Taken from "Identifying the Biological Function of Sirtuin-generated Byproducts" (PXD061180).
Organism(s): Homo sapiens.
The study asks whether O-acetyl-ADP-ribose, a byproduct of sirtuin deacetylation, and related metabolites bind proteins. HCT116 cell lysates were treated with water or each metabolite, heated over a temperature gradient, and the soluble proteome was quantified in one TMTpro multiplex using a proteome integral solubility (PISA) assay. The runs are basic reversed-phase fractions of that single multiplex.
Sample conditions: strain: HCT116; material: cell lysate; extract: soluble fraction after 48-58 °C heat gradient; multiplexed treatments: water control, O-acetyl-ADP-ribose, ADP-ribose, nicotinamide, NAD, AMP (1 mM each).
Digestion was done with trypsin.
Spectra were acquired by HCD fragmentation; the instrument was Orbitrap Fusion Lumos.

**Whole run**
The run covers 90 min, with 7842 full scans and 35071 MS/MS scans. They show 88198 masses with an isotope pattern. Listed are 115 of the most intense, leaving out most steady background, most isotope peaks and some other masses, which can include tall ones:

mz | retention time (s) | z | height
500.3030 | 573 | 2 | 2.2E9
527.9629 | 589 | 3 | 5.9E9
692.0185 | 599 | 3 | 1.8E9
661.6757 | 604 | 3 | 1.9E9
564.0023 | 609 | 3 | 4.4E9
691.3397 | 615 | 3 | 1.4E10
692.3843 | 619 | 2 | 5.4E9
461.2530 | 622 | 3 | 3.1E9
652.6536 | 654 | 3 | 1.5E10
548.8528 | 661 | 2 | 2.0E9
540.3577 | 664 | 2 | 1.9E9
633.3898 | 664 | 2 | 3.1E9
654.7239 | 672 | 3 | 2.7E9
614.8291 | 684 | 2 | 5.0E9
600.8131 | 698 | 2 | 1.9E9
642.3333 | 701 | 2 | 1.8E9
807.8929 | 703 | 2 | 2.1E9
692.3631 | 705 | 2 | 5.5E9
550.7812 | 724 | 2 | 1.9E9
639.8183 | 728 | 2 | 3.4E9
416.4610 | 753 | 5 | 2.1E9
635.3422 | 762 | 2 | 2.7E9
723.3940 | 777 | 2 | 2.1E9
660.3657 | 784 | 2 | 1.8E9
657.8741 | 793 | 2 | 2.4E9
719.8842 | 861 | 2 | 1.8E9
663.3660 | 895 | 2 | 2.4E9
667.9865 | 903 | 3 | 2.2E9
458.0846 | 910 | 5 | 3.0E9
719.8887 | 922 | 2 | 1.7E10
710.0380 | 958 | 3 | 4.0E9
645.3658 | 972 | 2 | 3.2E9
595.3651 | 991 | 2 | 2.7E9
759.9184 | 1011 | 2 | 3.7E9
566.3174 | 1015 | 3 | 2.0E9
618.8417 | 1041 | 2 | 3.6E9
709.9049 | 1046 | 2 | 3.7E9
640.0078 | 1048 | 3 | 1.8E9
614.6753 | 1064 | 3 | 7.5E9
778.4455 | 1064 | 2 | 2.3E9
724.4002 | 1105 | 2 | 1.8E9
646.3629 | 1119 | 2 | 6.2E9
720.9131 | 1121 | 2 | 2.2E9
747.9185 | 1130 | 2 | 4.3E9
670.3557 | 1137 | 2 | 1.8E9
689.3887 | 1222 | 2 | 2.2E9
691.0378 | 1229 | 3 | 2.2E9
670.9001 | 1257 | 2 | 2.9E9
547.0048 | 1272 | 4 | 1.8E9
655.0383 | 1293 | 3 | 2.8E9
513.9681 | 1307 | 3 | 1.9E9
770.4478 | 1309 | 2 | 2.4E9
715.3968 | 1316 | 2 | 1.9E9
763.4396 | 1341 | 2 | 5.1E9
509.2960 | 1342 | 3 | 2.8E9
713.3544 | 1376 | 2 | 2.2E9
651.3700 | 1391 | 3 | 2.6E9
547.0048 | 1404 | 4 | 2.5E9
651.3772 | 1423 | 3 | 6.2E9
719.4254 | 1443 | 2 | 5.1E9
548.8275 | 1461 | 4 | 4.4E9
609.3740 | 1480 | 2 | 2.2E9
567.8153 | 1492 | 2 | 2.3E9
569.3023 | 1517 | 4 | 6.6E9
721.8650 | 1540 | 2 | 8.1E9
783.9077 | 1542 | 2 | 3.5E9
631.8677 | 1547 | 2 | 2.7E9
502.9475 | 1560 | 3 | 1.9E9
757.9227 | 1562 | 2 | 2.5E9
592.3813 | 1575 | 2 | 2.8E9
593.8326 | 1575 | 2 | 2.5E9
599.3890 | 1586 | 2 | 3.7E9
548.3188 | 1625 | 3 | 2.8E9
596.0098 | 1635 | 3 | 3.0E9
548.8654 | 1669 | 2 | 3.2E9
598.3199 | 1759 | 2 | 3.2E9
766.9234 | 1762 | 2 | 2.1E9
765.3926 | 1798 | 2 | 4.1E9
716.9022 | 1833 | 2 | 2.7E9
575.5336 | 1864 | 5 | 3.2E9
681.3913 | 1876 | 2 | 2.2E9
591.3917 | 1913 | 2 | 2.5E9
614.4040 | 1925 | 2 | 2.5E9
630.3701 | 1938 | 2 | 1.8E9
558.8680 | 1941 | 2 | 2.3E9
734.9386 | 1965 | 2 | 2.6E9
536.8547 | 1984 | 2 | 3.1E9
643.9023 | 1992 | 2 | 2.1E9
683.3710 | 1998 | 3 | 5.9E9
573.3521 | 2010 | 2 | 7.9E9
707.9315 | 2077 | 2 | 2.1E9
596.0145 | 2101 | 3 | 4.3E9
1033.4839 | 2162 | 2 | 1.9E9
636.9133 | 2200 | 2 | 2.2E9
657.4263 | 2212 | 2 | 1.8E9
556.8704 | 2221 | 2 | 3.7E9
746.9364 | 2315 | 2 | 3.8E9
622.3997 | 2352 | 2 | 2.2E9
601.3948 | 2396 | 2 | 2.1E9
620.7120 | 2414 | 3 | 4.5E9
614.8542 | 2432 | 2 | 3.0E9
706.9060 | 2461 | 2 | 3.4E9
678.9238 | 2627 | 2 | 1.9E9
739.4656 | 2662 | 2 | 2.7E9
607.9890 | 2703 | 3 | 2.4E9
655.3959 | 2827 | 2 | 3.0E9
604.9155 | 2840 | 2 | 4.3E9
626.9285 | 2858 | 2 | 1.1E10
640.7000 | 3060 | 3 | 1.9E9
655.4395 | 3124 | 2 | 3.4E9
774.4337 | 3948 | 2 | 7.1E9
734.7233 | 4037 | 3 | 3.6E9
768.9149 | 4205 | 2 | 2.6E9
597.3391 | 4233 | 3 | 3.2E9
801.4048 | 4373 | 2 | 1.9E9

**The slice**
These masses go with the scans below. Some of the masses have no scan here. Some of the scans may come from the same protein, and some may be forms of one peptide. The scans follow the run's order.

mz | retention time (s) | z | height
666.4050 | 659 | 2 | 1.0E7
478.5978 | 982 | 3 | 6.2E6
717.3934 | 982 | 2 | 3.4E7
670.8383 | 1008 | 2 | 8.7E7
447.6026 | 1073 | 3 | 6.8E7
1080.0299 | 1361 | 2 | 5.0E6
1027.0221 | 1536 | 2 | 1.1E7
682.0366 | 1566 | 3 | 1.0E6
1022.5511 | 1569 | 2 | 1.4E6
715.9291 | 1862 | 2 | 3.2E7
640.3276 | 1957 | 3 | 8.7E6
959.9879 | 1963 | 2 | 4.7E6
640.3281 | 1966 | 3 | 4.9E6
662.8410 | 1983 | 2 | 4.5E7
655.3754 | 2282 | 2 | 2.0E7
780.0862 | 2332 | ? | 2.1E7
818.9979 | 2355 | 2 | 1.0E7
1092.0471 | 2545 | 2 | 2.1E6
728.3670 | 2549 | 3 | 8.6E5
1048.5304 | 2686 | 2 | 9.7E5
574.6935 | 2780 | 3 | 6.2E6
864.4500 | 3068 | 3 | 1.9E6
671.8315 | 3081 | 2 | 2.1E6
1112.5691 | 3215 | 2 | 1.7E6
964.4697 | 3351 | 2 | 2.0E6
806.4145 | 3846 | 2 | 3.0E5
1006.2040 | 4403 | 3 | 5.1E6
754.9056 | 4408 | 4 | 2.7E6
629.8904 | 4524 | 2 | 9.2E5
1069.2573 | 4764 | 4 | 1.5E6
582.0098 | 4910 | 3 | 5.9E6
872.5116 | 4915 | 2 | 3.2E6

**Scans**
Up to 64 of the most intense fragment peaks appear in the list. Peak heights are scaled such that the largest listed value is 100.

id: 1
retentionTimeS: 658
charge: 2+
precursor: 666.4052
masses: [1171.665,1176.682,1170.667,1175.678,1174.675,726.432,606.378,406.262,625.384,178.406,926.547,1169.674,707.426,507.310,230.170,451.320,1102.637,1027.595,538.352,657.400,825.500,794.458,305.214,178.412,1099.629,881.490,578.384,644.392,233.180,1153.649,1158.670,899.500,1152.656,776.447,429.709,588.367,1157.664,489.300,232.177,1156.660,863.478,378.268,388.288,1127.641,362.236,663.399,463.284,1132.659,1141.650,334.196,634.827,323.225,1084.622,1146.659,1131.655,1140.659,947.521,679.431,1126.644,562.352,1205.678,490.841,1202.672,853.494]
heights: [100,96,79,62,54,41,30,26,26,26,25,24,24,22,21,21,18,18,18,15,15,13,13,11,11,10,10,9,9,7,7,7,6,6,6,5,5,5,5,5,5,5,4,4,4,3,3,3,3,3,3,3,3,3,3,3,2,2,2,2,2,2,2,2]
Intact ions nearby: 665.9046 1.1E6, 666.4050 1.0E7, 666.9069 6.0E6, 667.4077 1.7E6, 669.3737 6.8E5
Matches:
#1 [TMTpro]-TTVTSSK[TMTpro] (99%)
Peak assignments: {"305.214": "cleaved tag", "378.268": "a1", "406.262": "b1", "451.320": "y1", "489.300": "b2-H2O", "507.310": "b2", "538.352": "y2", "578.384": "a3", "588.367": "b3-H2O", "606.378": "b3", "625.384": "y3", "657.400": "parent-H2O^2", "679.431": "a4", "707.426": "b4", "726.432": "y4", "776.447": "b5-H2O", "794.458": "b5", "825.500": "y5", "853.494": "a6", "863.478": "b6-H2O", "881.490": "b6", "926.547": "y6"}

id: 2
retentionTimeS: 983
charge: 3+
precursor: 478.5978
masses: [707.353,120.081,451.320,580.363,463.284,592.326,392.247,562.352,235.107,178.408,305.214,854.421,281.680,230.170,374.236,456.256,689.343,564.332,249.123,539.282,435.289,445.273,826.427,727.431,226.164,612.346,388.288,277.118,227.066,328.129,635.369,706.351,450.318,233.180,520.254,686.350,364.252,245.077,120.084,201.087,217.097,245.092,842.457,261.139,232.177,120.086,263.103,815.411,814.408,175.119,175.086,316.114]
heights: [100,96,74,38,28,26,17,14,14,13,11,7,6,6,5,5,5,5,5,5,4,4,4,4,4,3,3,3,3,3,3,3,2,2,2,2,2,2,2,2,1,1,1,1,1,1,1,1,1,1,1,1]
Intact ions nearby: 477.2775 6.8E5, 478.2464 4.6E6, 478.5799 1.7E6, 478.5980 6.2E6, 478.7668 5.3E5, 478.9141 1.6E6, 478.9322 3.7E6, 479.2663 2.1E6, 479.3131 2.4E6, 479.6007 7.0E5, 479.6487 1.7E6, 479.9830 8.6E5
Matches:
#1 [TMTpro]-SAEDFEK[TMTpro] (99%)
Peak assignments: {"120.081": "immonium F", "201.087": "int AE", "226.164": "y1^2", "227.066": "int ED-H2O", "235.107": "int DF-CO", "245.077": "int ED", "249.123": "int FE-CO", "263.103": "int DF", "277.118": "int FE", "281.680": "y2-H2O^2", "305.214": "cleaved tag", "316.114": "int AED", "364.252": "a1", "392.247": "b1", "435.289": "a2", "445.273": "b2-H2O", "451.320": "y1", "463.284": "b2", "562.352": "y2-H2O", "564.332": "a3", "580.363": "y2", "592.326": "b3", "689.343": "b4-H2O", "707.353": "b4", "727.431": "y3", "826.427": "a5", "842.457": "y4", "854.421": "b5"}

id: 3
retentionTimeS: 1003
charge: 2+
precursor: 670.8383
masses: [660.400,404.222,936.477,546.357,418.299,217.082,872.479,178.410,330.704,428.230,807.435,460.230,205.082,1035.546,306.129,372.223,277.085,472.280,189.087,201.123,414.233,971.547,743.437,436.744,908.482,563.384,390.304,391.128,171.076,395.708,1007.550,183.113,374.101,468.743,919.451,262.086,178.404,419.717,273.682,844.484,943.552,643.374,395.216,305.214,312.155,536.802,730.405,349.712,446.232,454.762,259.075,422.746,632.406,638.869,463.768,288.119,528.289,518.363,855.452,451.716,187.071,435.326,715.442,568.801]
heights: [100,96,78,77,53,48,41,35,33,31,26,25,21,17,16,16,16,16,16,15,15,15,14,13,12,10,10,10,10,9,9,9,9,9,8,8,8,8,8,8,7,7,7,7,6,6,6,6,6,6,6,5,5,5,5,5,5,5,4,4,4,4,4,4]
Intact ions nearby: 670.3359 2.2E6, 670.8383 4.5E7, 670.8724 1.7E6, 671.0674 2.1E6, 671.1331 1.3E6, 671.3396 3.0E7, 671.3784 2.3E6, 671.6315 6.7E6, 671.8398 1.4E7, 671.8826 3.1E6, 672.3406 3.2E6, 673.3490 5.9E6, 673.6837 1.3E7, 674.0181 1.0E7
Matches:
#1 [TMTpro]-LQNM[Oxidation]EVTDA (99%)
Peak assignments: {"187.071": "y2-H2O", "205.082": "y2", "288.119": "y3-H2O", "305.214": "cleaved tag", "306.129": "y3", "390.304": "a1", "391.128": "int NM[Oxidation]E", "418.299": "b1", "518.363": "a2", "546.357": "b2", "632.406": "a3", "643.374": "b3-NH3", "660.400": "b3", "743.437": "b4-CH4SO", "807.435": "b4", "872.479": "b5-CH4SO", "908.482": "a5", "919.451": "b5-NH3", "936.477": "b5", "971.547": "b6-CH4SO", "1007.550": "a6", "1035.546": "b6"}

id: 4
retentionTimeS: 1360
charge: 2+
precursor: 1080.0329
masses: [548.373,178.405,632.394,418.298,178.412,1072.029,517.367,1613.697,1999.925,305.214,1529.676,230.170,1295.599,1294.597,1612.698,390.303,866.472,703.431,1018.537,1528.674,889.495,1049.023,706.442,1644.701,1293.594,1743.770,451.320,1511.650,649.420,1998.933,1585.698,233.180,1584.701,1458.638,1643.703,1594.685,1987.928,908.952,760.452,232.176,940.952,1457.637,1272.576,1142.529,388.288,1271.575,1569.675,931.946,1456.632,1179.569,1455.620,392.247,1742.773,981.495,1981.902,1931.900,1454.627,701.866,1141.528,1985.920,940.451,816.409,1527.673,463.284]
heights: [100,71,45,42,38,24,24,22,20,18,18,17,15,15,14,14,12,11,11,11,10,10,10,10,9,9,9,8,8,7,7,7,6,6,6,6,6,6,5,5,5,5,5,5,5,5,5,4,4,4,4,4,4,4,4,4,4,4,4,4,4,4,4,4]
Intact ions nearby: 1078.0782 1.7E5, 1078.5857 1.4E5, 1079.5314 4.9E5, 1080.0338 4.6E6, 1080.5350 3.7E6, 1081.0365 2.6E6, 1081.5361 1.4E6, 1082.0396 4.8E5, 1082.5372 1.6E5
Matches:
#1 [TMTpro]-LVDAGEEC[Carbamidomethyl]DC[Carbamidomethyl]GTPK[TMTpro] (99%)
Peak assignments: {"305.214": "cleaved tag", "390.303": "a1", "418.298": "b1", "451.320": "y1", "517.367": "b2", "548.373": "y2", "632.394": "b3", "649.420": "y3", "703.431": "b4", "706.442": "y4", "760.452": "b5", "866.472": "y5", "889.495": "b6", "981.495": "y6", "1018.537": "b7", "1141.528": "y7", "1142.529": "y7 13C", "1293.594": "b9", "1456.632": "y10", "1457.637": "y10 13C", "1458.638": "y10 13C2", "1527.673": "y11"}

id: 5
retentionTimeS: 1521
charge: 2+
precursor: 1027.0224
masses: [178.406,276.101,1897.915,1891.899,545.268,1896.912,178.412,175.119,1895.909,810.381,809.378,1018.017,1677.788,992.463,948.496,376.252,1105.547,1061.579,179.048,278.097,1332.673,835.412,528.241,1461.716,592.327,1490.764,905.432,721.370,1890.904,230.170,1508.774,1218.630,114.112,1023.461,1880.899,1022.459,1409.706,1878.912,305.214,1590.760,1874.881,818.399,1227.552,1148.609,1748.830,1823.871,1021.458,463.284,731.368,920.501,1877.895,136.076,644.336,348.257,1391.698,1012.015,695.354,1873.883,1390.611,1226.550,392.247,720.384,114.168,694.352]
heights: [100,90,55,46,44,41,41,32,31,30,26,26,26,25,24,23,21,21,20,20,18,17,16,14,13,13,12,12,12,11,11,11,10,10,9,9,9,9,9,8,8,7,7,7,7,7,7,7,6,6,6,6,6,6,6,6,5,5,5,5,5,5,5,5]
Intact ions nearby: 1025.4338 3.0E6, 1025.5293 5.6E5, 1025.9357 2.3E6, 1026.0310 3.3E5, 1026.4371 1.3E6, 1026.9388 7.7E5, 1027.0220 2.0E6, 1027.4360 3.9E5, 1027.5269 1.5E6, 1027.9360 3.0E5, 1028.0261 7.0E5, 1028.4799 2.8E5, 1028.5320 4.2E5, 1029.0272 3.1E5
Matches:
#1 [TMTpro]-ASEENLLSSSSVPSADR (99%)
Peak assignments: {"175.119": "y1", "305.214": "cleaved tag", "348.257": "a1", "376.252": "b1", "463.284": "b2", "528.241": "y5-NH3", "545.268": "y5", "592.327": "b3", "644.336": "y6", "721.370": "b4", "731.368": "y7", "818.399": "y8", "835.412": "b5", "905.432": "y9", "920.501": "a6", "948.496": "b6", "992.463": "y10", "1018.017": "parent-H2O^2", "1061.579": "b7", "1105.547": "y11", "1148.609": "b8", "1218.630": "y12", "1332.673": "y13", "1391.698": "b11-H2O", "1409.706": "b11", "1461.716": "y14", "1490.764": "b12-H2O", "1508.774": "b12", "1590.760": "y15", "1677.788": "y16", "1878.912": "b16"}

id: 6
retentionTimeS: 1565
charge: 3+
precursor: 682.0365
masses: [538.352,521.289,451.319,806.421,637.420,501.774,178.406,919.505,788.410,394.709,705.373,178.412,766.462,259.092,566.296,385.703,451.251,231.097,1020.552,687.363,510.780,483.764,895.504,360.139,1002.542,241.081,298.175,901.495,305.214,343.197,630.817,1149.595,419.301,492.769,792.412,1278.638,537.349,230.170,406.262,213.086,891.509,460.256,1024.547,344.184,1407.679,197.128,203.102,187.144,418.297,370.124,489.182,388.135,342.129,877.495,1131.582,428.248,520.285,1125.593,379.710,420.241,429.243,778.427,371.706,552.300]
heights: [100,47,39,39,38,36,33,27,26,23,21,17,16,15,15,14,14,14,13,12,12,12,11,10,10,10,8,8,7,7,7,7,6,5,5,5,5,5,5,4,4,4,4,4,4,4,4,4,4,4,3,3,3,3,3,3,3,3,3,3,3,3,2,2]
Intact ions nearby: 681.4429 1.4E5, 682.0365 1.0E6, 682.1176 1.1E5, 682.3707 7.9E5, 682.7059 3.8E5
Matches:
#1 [TMTpro]-TDPSTLTEEEVSK[TMTpro] (99%)
Peak assignments: {"203.102": "int TE-CO", "213.086": "int DP", "231.097": "int TE", "241.081": "int EE-H2O", "259.092": "int EE", "305.214": "cleaved tag", "342.129": "int TEE-H2O", "344.184": "int LTE", "360.139": "int TEE", "370.124": "int EEE-H2O", "388.135": "int EEE", "406.262": "b1", "451.319": "y1", "489.182": "int TEEE", "521.289": "b2", "538.352": "y2", "637.420": "y3", "687.363": "b4-H2O", "705.373": "b4", "766.462": "y4", "778.427": "a5", "788.410": "b5-H2O", "806.421": "b5", "877.495": "y5-H2O", "891.509": "a6", "895.504": "y5", "901.495": "b6-H2O", "919.505": "b6", "1002.542": "b7-H2O", "1020.552": "b7", "1024.547": "y6", "1125.593": "y7", "1131.582": "b8-H2O", "1149.595": "b8", "1278.638": "b9", "1407.679": "b10"}

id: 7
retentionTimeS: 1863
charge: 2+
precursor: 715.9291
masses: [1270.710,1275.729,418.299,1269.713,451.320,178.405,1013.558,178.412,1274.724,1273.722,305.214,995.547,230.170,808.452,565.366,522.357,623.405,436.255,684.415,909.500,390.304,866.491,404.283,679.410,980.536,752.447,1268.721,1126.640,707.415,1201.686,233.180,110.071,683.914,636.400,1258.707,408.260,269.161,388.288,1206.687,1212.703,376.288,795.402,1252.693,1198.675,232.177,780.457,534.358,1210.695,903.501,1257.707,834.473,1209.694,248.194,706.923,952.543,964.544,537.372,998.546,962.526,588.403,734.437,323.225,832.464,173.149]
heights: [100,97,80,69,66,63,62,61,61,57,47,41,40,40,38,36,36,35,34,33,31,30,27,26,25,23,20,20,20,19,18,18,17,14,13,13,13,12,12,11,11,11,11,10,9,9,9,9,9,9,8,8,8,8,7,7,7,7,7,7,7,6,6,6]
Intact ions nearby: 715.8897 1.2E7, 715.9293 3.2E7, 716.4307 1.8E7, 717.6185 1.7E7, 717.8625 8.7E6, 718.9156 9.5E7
Matches:
#1 [TMTpro]-LFNETAK[TMTpro] (99%)
Peak assignments: {"305.214": "cleaved tag", "390.304": "a1", "418.299": "b1", "451.320": "y1", "522.357": "y2", "537.372": "a2", "565.366": "b2", "623.405": "y3", "679.410": "b3", "706.923": "parent-H2O^2", "707.415": "parent-NH3^2", "734.437": "y4-H2O", "752.447": "y4", "780.457": "a4", "808.452": "b4", "866.491": "y5", "909.500": "b5", "952.543": "a6", "962.526": "b6-H2O", "980.536": "b6", "995.547": "y6-H2O", "1013.558": "y6"}

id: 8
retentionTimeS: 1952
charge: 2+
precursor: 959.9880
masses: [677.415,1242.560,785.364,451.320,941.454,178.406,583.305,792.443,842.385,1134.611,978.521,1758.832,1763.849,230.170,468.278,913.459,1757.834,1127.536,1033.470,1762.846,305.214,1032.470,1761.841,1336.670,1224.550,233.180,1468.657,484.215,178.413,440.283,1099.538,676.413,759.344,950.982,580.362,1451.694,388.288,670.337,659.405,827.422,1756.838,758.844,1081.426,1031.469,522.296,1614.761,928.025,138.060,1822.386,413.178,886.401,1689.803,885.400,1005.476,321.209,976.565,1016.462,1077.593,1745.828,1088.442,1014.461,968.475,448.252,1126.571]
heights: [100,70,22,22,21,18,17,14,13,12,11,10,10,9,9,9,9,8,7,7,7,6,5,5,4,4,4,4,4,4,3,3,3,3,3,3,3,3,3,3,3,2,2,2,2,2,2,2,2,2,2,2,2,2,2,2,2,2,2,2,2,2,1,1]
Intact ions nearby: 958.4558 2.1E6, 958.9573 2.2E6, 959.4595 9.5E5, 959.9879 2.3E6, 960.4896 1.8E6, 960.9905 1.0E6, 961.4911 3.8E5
Matches:
#1 [TMTpro]-YDSDGVWDPEK[TMTpro] (99%)
Peak assignments: {"305.214": "cleaved tag", "440.283": "a1", "451.320": "y1", "468.278": "b1", "580.362": "y2", "583.305": "b2", "659.405": "y3-H2O", "670.337": "b3", "677.415": "y3", "785.364": "b4", "792.443": "y4", "842.385": "b5", "913.459": "a6", "941.454": "b6", "950.982": "parent-H2O^2", "978.521": "y5", "1077.593": "y6", "1099.538": "a7", "1127.536": "b7", "1134.611": "y7", "1224.550": "b8-H2O", "1242.560": "b8", "1336.670": "y9", "1451.694": "y10", "1468.657": "b10"}

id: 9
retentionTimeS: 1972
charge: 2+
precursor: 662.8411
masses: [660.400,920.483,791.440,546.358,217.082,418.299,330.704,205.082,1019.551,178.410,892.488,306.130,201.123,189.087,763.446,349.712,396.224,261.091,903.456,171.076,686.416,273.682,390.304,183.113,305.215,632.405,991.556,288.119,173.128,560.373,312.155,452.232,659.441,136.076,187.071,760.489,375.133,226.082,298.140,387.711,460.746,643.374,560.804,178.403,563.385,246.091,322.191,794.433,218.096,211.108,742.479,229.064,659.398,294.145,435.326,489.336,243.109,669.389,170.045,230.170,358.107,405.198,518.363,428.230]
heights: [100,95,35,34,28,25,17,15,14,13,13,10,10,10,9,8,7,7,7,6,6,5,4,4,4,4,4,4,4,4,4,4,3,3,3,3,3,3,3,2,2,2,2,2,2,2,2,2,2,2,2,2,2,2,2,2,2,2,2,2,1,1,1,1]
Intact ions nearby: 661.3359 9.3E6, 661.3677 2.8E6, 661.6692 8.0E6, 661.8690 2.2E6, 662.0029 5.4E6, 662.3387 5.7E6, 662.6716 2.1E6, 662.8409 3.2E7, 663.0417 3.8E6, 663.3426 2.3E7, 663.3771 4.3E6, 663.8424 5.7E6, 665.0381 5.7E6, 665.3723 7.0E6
Compared with scan 3, the neutral mass is about 15.99 Da lighter. Shared peaks include that scan's b1, b2, b3, y2 and y3. Moved by the same mass: that scan's b4 to 791.440, b5 to 920.483, b6 to 1019.551.
Matches:
#1 [TMTpro]-LQNMEVTDA (99%)
Peak assignments: {"173.128": "int VT-CO", "183.113": "int VT-H2O", "187.071": "y2-H2O", "189.087": "int TD-CO", "201.123": "int VT", "205.082": "y2", "217.082": "int TD", "218.096": "int NM-CO", "243.109": "int QN", "246.091": "int NM", "261.091": "int ME", "288.119": "y3-H2O", "305.215": "cleaved tag", "306.130": "y3", "375.133": "int NME", "390.304": "a1", "405.198": "y4", "418.299": "b1", "518.363": "a2", "546.358": "b2", "632.405": "a3", "643.374": "b3-NH3", "660.400": "b3", "763.446": "a4", "791.440": "b4", "892.488": "a5", "903.456": "b5-NH3", "920.483": "b5", "991.556": "a6", "1019.551": "b6"}

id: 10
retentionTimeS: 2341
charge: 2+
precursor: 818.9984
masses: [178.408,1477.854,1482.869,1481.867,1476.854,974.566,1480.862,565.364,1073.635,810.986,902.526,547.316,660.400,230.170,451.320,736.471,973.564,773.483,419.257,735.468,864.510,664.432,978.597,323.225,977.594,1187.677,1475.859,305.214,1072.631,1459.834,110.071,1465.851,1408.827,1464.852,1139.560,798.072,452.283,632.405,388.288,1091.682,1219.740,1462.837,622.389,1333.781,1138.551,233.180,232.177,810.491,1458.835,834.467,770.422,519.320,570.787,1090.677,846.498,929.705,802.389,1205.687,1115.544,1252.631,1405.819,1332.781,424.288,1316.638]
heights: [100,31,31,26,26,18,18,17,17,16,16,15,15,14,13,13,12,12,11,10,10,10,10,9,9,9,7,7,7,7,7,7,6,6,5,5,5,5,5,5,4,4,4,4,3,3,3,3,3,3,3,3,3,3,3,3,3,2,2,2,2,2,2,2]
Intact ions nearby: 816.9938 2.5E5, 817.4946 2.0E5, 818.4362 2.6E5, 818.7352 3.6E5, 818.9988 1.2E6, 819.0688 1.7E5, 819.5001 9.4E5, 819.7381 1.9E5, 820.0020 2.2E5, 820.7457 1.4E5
Matches:
#1 [TMTpro]-NQLLEAVNK[TMTpro] (99%)
Peak assignments: {"305.214": "cleaved tag", "419.257": "b1", "451.320": "y1", "519.320": "a2", "547.316": "b2", "565.364": "y2", "632.405": "a3", "660.400": "b3", "664.432": "y3", "735.468": "y4", "773.483": "b4", "810.491": "parent-NH3^2", "846.498": "y5-H2O", "864.510": "y5", "902.526": "b5", "973.564": "b6", "977.594": "y6", "978.597": "y6 13C", "1072.631": "b7", "1090.677": "y7"}

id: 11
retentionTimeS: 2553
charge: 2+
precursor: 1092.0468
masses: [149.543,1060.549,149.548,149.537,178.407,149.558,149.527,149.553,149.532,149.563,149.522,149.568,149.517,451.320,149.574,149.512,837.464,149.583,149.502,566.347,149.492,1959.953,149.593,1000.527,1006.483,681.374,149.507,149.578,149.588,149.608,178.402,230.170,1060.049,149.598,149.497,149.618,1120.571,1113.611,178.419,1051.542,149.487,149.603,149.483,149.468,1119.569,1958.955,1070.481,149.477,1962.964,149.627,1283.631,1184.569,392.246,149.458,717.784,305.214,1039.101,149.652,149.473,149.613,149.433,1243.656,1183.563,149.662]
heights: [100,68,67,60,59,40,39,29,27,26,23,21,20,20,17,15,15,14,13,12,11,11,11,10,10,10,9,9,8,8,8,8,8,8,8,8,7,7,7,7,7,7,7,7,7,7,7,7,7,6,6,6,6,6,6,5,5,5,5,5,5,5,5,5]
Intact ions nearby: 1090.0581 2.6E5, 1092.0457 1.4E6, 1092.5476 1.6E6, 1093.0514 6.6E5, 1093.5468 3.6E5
Matches:
#1 [TMTpro]-SC[Carbamidomethyl]M[Oxidation]ELELYGVDDK[TMTpro] (90%)
Peak assignments: {"305.214": "cleaved tag", "392.246": "b1", "451.320": "y1", "566.347": "y2", "681.374": "y3", "837.464": "y5", "1000.527": "y6", "1006.483": "b6-CH4SO", "1060.049": "parent-CH4SO^2", "1070.481": "b6", "1113.611": "y7", "1119.569": "b7-CH4SO", "1120.571": "b7-CH4SO 13C", "1183.563": "b7", "1184.569": "b7 13C"}

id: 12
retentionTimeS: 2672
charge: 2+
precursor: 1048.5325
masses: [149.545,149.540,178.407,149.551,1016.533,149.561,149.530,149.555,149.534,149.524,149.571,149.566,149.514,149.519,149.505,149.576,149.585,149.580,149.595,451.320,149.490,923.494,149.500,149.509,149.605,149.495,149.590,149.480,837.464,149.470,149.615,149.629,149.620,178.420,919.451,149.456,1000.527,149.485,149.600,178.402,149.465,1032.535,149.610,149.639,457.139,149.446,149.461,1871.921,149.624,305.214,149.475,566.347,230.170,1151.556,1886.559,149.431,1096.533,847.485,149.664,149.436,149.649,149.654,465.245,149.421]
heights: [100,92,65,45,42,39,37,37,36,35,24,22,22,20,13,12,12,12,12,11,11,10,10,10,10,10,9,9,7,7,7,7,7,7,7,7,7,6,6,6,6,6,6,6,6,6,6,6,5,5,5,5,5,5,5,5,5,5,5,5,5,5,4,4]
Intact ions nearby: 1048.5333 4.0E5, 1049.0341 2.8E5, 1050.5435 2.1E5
Matches:
#1 [TMTpro]-C[Carbamidomethyl]M[Oxidation]ELELYGVDDK[TMTpro] (25%)
Peak assignments: {"305.214": "cleaved tag", "451.320": "y1", "465.245": "b1", "566.347": "y2", "837.464": "y5", "919.451": "b5-CH4SO", "1000.527": "y6", "1016.533": "parent-CH4SO^2", "1032.535": "b6-CH4SO", "1096.533": "b6"}

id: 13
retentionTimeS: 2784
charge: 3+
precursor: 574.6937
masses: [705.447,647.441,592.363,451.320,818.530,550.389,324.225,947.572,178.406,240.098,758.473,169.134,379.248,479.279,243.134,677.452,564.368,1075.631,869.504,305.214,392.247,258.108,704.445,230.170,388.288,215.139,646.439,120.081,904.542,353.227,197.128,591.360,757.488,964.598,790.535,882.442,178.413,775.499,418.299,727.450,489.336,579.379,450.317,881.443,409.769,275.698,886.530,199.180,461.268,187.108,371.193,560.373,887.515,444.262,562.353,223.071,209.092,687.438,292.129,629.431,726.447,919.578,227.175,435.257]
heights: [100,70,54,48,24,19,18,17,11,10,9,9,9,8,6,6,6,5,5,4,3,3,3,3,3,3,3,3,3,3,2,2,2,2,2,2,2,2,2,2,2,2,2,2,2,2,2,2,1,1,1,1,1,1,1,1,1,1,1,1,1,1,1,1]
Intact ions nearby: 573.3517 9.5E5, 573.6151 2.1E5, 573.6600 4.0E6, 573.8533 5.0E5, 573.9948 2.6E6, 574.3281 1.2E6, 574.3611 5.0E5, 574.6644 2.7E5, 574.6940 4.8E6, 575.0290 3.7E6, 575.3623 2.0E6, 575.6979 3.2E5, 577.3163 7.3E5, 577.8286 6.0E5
Matches:
#1 [TMTpro]-SSLLIEQPVK[TMTpro] (99%)
Peak assignments: {"169.134": "int PV-CO", "197.128": "int PV", "199.180": "int LL-CO", "215.139": "int IE-CO", "227.175": "int LL", "240.098": "int EQ-H2O", "243.134": "int IE", "258.108": "int EQ", "275.698": "y2^2", "305.214": "cleaved tag", "324.225": "y3^2", "371.193": "int IEQ", "392.247": "b1", "444.262": "y5-NH3^2", "451.320": "y1", "461.268": "b2-H2O", "479.279": "b2", "550.389": "y2", "564.368": "a3", "592.363": "b3", "629.431": "y3-H2O", "647.441": "y3", "677.452": "a4", "687.438": "b4-H2O", "705.447": "b4", "757.488": "y4-H2O", "758.473": "y4-NH3", "775.499": "y4", "790.535": "a5", "818.530": "b5", "886.530": "y5-H2O", "887.515": "y5-NH3", "904.542": "y5", "919.578": "a6", "947.572": "b6", "1075.631": "b7"}

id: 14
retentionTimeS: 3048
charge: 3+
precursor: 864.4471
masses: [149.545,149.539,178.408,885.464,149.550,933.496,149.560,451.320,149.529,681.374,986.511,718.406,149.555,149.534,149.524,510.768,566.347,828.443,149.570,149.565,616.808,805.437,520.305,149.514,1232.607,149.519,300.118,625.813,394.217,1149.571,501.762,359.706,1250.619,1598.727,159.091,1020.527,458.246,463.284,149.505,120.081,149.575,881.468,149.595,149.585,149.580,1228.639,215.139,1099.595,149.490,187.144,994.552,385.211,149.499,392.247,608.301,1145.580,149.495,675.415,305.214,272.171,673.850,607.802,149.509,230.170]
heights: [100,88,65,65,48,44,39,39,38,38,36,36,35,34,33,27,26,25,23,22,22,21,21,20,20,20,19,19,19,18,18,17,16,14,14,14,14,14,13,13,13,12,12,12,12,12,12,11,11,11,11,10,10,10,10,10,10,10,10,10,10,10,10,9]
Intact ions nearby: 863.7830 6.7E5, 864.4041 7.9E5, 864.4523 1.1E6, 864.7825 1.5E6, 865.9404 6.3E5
Matches:
#1 [TMTpro]-SAGPTSQSETIELTGFDDK[TMTpro] (99%)
Peak assignments: {"120.081": "immonium F", "305.214": "cleaved tag", "392.247": "b1", "451.320": "y1", "463.284": "b2", "520.305": "b3", "566.347": "y2", "681.374": "y3", "718.406": "b5", "805.437": "b6", "828.443": "y4", "885.464": "y5", "933.496": "b7", "986.511": "y6", "1020.527": "b8", "1099.595": "y7", "1149.571": "b9", "1228.639": "y8", "1232.607": "b10-H2O", "1250.619": "b10"}

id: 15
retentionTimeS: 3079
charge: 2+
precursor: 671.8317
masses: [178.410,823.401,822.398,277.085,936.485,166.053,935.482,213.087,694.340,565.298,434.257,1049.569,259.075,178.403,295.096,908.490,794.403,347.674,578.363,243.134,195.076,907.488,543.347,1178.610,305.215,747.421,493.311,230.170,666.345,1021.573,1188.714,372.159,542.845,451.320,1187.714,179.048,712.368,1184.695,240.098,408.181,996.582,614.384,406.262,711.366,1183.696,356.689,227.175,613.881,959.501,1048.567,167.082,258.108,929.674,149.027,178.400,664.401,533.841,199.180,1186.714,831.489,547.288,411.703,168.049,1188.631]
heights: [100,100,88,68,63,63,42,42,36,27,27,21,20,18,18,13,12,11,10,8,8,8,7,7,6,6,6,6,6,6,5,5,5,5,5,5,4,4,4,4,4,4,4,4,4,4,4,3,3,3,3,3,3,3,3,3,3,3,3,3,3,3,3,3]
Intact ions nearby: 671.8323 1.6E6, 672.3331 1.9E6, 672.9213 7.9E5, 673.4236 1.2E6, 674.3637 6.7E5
Matches:
#1 [TMTpro]-EMEQLLEM[Oxidation] (99%)
Peak assignments: {"166.053": "y1", "277.085": "y2-H2O", "295.096": "y2", "305.215": "cleaved tag", "406.262": "a1", "408.181": "y3", "434.257": "b1", "547.288": "b2-H2O", "565.298": "b2", "666.345": "a3", "694.340": "b3", "794.403": "a4", "822.398": "b4", "907.488": "a5", "935.482": "b5", "1048.567": "b6"}

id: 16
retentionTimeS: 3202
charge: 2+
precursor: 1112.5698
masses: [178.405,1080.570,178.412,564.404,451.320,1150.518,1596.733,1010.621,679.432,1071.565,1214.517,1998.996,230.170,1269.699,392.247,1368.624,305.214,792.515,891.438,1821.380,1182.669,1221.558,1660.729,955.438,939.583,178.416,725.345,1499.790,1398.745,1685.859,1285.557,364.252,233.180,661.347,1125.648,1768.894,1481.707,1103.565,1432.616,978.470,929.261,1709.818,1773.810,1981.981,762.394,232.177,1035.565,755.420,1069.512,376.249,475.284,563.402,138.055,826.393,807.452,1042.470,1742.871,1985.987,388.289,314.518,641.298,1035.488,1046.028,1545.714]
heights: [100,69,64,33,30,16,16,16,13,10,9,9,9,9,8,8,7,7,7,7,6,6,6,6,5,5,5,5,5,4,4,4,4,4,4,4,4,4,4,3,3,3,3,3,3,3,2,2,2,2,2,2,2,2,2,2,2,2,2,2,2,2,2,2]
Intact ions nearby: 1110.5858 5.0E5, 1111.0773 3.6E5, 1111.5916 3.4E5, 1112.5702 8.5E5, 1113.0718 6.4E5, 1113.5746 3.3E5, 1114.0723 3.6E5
Matches:
#1 [TMTpro]-SM[Oxidation]GETESGDAFLDLK[TMTpro] (99%)
Peak assignments: {"305.214": "cleaved tag", "364.252": "a1", "392.247": "b1", "451.320": "y1", "475.284": "b2-CH4SO", "564.404": "y2", "661.347": "b4-CH4SO", "679.432": "y3", "725.345": "b4", "762.394": "b5-CH4SO", "792.515": "y4", "826.393": "b5", "891.438": "b6-CH4SO", "939.583": "y5", "955.438": "b6", "978.470": "b7-CH4SO", "1010.621": "y6", "1035.488": "b8-CH4SO", "1042.470": "b7", "1080.570": "parent-CH4SO^2", "1103.565": "parent-H2O^2", "1125.648": "y7", "1150.518": "b9-CH4SO", "1182.669": "y8", "1214.517": "b9", "1221.558": "b10-CH4SO", "1269.699": "y9", "1285.557": "b10", "1368.624": "b11-CH4SO", "1398.745": "y10", "1432.616": "b11", "1481.707": "b12-CH4SO", "1499.790": "y11", "1545.714": "b12", "1596.733": "b13-CH4SO", "1660.729": "b13", "1685.859": "y13", "1709.818": "b14-CH4SO", "1768.894": "y14-CH4SO", "1773.810": "b14"}

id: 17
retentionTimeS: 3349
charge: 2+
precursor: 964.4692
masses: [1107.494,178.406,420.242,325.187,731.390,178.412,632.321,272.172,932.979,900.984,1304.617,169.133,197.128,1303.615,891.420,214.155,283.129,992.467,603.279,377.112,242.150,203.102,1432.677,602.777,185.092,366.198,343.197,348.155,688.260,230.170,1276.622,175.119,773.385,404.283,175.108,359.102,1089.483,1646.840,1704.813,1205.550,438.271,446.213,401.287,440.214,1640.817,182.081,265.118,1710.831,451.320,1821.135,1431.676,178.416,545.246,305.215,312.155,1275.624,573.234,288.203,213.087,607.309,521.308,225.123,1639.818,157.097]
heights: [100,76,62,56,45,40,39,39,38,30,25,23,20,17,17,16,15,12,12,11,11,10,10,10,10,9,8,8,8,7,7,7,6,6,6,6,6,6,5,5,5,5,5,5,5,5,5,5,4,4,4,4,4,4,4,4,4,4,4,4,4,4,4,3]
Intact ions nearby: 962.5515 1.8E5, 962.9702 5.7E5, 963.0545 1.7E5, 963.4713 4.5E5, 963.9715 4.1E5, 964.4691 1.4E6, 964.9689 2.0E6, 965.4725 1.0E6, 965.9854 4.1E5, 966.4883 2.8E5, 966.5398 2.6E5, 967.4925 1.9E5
Matches:
#1 [TMTpro]-DPDVC[Carbamidomethyl]TDPVQLTTY (99%)
Peak assignments: {"182.081": "y1", "265.118": "y2-H2O", "283.129": "y2", "305.215": "cleaved tag", "312.155": "int PDV", "325.187": "int PVQ", "343.197": "int QLT", "359.102": "int C[Carbamidomethyl]TD-H2O", "377.112": "int C[Carbamidomethyl]TD", "420.242": "b1", "438.271": "int PVQL", "440.214": "int DPVQ", "573.234": "int PDVC[Carbamidomethyl]T", "607.309": "y5-H2O", "632.321": "b3", "688.260": "int PDVC[Carbamidomethyl]TD", "731.390": "b4", "891.420": "b5", "992.467": "b6", "1089.483": "b7-H2O", "1107.494": "b7", "1275.624": "a9", "1303.615": "b9", "1304.617": "b9 13C", "1431.676": "b10"}

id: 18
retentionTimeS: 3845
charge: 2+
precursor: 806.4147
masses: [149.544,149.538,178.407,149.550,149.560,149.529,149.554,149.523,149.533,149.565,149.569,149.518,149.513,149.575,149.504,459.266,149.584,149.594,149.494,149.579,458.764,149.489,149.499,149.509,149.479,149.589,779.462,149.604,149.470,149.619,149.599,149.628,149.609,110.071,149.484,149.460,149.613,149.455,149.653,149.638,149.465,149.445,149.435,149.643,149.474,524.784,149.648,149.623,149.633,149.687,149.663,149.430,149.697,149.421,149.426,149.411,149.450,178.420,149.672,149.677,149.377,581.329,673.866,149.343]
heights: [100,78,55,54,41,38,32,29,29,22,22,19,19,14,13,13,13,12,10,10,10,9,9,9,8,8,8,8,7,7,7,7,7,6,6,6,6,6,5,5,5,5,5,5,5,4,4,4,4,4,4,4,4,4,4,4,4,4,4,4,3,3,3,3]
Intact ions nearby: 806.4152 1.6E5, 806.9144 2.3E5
Matches: no reliable match

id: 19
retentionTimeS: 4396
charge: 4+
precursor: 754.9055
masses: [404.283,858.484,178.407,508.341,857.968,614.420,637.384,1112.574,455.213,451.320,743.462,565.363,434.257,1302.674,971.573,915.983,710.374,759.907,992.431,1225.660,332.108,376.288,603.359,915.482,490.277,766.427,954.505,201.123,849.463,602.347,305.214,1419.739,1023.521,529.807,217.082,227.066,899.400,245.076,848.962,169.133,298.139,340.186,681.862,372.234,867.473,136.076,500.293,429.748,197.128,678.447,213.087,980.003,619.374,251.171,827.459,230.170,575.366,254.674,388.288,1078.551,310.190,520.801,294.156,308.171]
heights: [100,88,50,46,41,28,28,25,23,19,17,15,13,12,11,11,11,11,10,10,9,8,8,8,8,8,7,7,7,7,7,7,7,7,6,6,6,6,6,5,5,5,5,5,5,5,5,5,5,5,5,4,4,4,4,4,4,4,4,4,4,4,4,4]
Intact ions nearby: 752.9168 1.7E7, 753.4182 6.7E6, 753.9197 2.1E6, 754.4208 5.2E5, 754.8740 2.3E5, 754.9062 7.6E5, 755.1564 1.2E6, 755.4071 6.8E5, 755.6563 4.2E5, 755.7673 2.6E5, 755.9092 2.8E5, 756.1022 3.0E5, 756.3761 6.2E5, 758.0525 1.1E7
Matches:
#1 [TMTpro]-VPLEDLSEDPVVGHLGTSTEEGK[TMTpro] (99%)
Peak assignments: {"169.133": "int PV-CO", "197.128": "int PV", "201.123": "int LS", "213.087": "int DP", "217.082": "int SE", "227.066": "int ED-H2O", "245.076": "int ED", "254.674": "y2^2", "294.156": "int VGH", "305.214": "cleaved tag", "308.171": "int GHL", "310.190": "y3-H2O^2", "332.108": "int SED", "340.186": "int PLE", "376.288": "a1", "404.283": "b1", "451.320": "y1", "455.213": "int PLED", "490.277": "int PVVGH", "508.341": "y2", "603.359": "int PVVGHL", "614.420": "b3", "619.374": "y3-H2O", "637.384": "y3", "681.862": "y10^2", "710.374": "y11^2", "743.462": "b4", "759.907": "y12^2", "766.427": "y4", "848.962": "y14-H2O^2", "849.463": "y5-H2O", "857.968": "y14^2", "858.484": "b5", "867.473": "y5", "915.482": "y15^2", "915.983": "y15^2 13C", "954.505": "y6", "971.573": "b6", "980.003": "y16^2", "1023.521": "y17^2", "1112.574": "y8", "1225.660": "y9", "1302.674": "b9", "1419.739": "y11"}

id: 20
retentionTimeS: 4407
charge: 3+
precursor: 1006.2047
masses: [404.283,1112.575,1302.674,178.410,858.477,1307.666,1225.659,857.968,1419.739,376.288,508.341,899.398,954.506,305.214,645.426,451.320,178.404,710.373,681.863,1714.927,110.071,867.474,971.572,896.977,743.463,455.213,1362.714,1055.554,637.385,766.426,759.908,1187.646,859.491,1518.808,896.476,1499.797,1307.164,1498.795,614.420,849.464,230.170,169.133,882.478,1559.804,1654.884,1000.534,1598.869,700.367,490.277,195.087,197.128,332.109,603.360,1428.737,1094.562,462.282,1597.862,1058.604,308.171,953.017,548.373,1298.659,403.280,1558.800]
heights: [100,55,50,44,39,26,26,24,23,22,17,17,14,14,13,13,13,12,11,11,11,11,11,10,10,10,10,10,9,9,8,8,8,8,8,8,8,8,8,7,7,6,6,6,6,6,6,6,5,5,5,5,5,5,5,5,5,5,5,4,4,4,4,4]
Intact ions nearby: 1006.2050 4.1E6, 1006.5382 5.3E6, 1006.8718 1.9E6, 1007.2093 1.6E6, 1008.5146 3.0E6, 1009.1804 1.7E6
The same neutral mass as scan 19, in a different charge state and at about the same time. Shared peaks include scan 19's y6, y8, y9, y10^2, y11, y11^2, y12^2 and y14^2.
Matches:
#1 [TMTpro]-VPLEDLSEDPVVGHLGTSTEEGK[TMTpro] (99%)
Peak assignments: {"110.071": "immonium H", "169.133": "int PV-CO", "195.087": "int GH", "197.128": "int PV", "305.214": "cleaved tag", "308.171": "int GHL", "332.109": "int SED", "376.288": "a1", "404.283": "b1", "451.320": "y1", "455.213": "int PLED", "490.277": "int PVVGH", "508.341": "y2", "603.360": "int PVVGHL", "614.420": "b3", "637.385": "y3", "681.863": "y10^2", "710.373": "y11^2", "743.463": "b4", "759.908": "y12^2", "766.426": "y4", "849.464": "y5-H2O", "857.968": "y14^2", "858.477": "y14^2 13C", "867.474": "y5", "896.476": "b14^2", "896.977": "b14^2 13C", "953.017": "b15^2", "954.506": "y6", "971.572": "b6", "1000.534": "parent-NH3^3", "1055.554": "y7", "1058.604": "b7", "1094.562": "y8-H2O", "1112.575": "y8", "1187.646": "b8", "1225.659": "y9", "1298.659": "y22-NH3^2", "1302.674": "b9", "1307.164": "y22^2", "1362.714": "y10", "1419.739": "y11", "1498.795": "b11", "1499.797": "b11 13C", "1518.808": "y12", "1597.862": "b12", "1598.869": "b12 13C", "1654.884": "b13", "1714.927": "y14"}

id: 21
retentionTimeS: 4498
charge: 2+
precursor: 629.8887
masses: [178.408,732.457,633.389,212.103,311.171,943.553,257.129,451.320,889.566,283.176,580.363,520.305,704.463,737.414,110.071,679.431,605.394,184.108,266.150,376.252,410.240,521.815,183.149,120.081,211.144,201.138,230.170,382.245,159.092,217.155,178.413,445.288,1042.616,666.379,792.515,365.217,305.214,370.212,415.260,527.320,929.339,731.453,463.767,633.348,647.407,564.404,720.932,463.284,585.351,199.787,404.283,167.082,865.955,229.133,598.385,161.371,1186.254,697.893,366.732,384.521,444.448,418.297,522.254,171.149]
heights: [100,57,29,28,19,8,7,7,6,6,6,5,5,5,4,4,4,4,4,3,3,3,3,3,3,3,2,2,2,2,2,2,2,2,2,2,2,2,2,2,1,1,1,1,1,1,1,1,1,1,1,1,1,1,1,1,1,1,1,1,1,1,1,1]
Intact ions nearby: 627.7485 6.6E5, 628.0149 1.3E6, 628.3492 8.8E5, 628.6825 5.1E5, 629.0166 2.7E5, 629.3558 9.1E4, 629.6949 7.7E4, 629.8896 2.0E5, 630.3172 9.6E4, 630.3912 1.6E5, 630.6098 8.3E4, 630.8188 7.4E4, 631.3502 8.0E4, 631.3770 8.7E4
Matches:
#1 [TMTpro]-ASGLVPNVVV (99%)
Peak assignments: {"217.155": "y2", "305.214": "cleaved tag", "311.171": "int VPN", "376.252": "b1", "410.240": "int VPNV", "463.284": "b2", "520.305": "b3", "527.320": "y5", "605.394": "a4", "633.389": "b4", "704.463": "a5", "732.457": "b5", "943.553": "b7", "1042.616": "b8"}

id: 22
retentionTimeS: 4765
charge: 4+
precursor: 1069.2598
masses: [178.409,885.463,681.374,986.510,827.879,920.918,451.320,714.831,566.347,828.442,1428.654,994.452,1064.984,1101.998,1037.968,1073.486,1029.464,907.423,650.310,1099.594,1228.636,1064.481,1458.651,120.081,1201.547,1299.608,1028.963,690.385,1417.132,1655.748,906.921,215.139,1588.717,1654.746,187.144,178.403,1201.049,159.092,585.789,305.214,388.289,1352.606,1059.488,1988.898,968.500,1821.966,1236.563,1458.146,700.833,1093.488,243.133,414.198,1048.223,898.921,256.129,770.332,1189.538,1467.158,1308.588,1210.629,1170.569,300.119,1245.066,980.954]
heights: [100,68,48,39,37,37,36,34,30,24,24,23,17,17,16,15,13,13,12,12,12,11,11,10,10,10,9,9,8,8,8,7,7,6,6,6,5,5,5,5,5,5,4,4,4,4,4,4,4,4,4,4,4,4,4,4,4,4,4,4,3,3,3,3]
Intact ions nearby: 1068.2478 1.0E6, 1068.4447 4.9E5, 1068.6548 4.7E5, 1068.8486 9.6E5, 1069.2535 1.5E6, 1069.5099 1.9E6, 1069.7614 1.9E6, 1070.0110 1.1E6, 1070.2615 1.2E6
Compared with scan 14, the neutral mass is about 1682.69 Da heavier. Recurring here: scan 14's y1, y2, y3, y4, y5, y6, y7 and y8.
Matches:
#1 [TMTpro]-RNDSYTEEEPEWFSAGPTSQSETIELTGFDDK[TMTpro] (99%)
Peak assignments: {"120.081": "immonium F", "159.092": "immonium W", "187.144": "int TI-CO", "215.139": "int TI", "243.133": "int IE", "256.129": "int GPT", "305.214": "cleaved tag", "414.198": "int PTSQ", "451.320": "y1", "566.347": "y2", "585.789": "b7^2", "650.310": "b8^2", "681.374": "y3", "690.385": "b3", "714.831": "b9^2", "827.879": "b11^2", "828.442": "y4", "885.463": "y5", "920.918": "b12^2", "968.500": "y6-H2O", "986.510": "y6", "994.452": "b13^2", "1028.963": "b14-H2O^2", "1029.464": "b14-NH3^2", "1037.968": "b14^2", "1064.481": "b15-H2O^2", "1064.984": "b15-H2O^2 13C", "1073.486": "b15^2", "1093.488": "b16-NH3^2", "1099.594": "y7", "1101.998": "b16^2", "1170.569": "b7", "1201.049": "b18^2", "1201.547": "b18^2 13C", "1210.629": "y8-H2O", "1228.636": "y8", "1299.608": "b8", "1308.588": "b20^2", "1428.654": "b9", "1458.146": "b23-H2O^2", "1458.651": "b23-NH3^2", "1467.158": "b23^2", "1654.746": "b11", "1655.748": "b11 13C"}

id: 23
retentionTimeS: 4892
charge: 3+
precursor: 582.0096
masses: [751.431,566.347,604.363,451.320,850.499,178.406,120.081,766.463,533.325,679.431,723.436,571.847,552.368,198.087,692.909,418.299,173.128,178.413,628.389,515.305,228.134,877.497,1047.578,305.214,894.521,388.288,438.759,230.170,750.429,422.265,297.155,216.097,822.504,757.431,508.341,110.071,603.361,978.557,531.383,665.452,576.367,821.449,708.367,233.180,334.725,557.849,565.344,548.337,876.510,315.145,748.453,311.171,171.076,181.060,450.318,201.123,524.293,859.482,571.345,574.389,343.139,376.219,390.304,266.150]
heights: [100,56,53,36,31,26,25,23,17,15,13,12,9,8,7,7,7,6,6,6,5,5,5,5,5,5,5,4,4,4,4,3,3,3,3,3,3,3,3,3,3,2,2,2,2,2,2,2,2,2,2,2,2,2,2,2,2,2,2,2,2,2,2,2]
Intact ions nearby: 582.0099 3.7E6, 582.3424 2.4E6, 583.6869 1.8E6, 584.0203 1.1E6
Matches:
#1 [TMTpro]-IDAFVQSLDK[TMTpro] (99%)
Peak assignments: {"120.081": "immonium F", "173.128": "int SL-CO", "198.087": "int QS-H2O", "201.123": "int SL", "216.097": "int QS", "228.134": "int VQ", "305.214": "cleaved tag", "390.304": "a1", "418.299": "b1", "438.759": "y5-H2O^2", "451.320": "y1", "533.325": "b2", "548.337": "y2-H2O", "566.347": "y2", "576.367": "a3", "604.363": "b3", "679.431": "y3", "723.436": "a4", "748.453": "y4-H2O", "751.431": "b4", "766.463": "y4", "822.504": "a5", "850.499": "b5", "876.510": "y5-H2O", "877.497": "y5-NH3", "894.521": "y5", "978.557": "b6", "1047.578": "b7-H2O"}

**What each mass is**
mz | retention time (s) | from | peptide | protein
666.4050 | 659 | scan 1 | [TMTpro]-TTVTSSK[TMTpro] | PHC3
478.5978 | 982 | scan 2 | [TMTpro]-SAEDFEK[TMTpro] | ADAM9 (or a close relative)
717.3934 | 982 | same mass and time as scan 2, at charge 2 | [TMTpro]-SAEDFEK[TMTpro] | ADAM9 (or a close relative)
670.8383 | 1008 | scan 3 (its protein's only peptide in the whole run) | [TMTpro]-LQNM[Oxidation]EVTDA | SARS1 (rests on one peptide)
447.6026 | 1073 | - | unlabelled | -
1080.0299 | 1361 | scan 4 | [TMTpro]-LVDAGEEC[Carbamidomethyl]DC[Carbamidomethyl]GTPK[TMTpro] | ADAM9
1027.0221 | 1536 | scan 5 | [TMTpro]-ASEENLLSSSSVPSADR | EIF4ENIF1
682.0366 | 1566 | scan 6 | [TMTpro]-TDPSTLTEEEVSK[TMTpro] | MTHFD1L
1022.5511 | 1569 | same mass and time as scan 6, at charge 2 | [TMTpro]-TDPSTLTEEEVSK[TMTpro] | MTHFD1L
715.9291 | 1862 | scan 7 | [TMTpro]-LFNETAK[TMTpro] | KNSTRN
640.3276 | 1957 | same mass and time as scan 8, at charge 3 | [TMTpro]-YDSDGVWDPEK[TMTpro] | EIF4ENIF1
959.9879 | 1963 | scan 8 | [TMTpro]-YDSDGVWDPEK[TMTpro] | EIF4ENIF1
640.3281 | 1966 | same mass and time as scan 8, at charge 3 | [TMTpro]-YDSDGVWDPEK[TMTpro] | EIF4ENIF1
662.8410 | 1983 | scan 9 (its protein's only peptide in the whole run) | [TMTpro]-LQNMEVTDA | SARS1 (rests on one peptide)
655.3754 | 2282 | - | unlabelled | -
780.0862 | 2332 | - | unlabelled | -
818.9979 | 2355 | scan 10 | [TMTpro]-NQLLEAVNK[TMTpro] | KNSTRN
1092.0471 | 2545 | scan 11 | [TMTpro]-SC[Carbamidomethyl]M[Oxidation]ELELYGVDDK[TMTpro] | TBCB
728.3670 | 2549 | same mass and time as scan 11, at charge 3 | [TMTpro]-SC[Carbamidomethyl]M[Oxidation]ELELYGVDDK[TMTpro] | TBCB
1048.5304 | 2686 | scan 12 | [TMTpro]-C[Carbamidomethyl]M[Oxidation]ELELYGVDDK[TMTpro] (only a guess) | TBCB, if the peptide is right
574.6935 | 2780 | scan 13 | [TMTpro]-SSLLIEQPVK[TMTpro] | PHC3
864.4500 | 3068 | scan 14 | [TMTpro]-SAGPTSQSETIELTGFDDK[TMTpro] | EIF4ENIF1
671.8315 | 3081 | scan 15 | [TMTpro]-EMEQLLEM[Oxidation] | KNSTRN
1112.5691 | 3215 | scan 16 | [TMTpro]-SM[Oxidation]GETESGDAFLDLK[TMTpro] | EIF4ENIF1
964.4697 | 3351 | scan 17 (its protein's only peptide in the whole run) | [TMTpro]-DPDVC[Carbamidomethyl]TDPVQLTTY | MRPL54 (rests on one peptide)
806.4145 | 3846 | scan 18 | unlabelled | -
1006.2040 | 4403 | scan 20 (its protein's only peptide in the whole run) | [TMTpro]-VPLEDLSEDPVVGHLGTSTEEGK[TMTpro] | METTL1 (rests on one peptide)
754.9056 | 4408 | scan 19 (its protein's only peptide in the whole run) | [TMTpro]-VPLEDLSEDPVVGHLGTSTEEGK[TMTpro] | METTL1 (rests on one peptide)
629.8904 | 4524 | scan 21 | [TMTpro]-ASGLVPNVVV | MTHFD1L
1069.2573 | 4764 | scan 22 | [TMTpro]-RNDSYTEEEPEWFSAGPTSQSETIELTGFDDK[TMTpro] | EIF4ENIF1
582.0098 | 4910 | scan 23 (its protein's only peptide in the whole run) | [TMTpro]-IDAFVQSLDK[TMTpro] | SEPSECS (rests on one peptide)
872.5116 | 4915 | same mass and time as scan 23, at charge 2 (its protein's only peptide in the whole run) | [TMTpro]-IDAFVQSLDK[TMTpro] | SEPSECS (rests on one peptide)

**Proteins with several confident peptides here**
- Scans 1 and 13: 2 peptides of Polyhomeotic-like protein 3 (PHC3, Q8NDX5). These scans cover residues 250-256 and 723-732 of its 983 residues.
- Scans 2 and 4: 2 peptides of Disintegrin and metalloproteinase domain-containing protein 9 (ADAM9, Q13443). These scans cover residues 386-392 and 421-434 of its 819 residues. 1 of the peptides could also come from a close relative.
- Scans 5, 8, 14, 16 and 22: 5 peptides of Eukaryotic translation initiation factor 4E transporter (EIF4ENIF1, Q9NRA8). These scans cover residues 5-19, 55-65, 210-241 and 733-749 of its 985 residues.
- Scans 6 and 21: 2 peptides of Monofunctional C1-tetrahydrofolate synthase, mitochondrial (MTHFD1L, Q6UB35). These scans cover residues 548-560 and 730-739 of its 978 residues.
- Scans 7, 10 and 15: 3 peptides of Small kinetochore-associated protein (KNSTRN, Q9Y448). These scans cover residues 179-187, 261-267 and 309-316 of its 316 residues.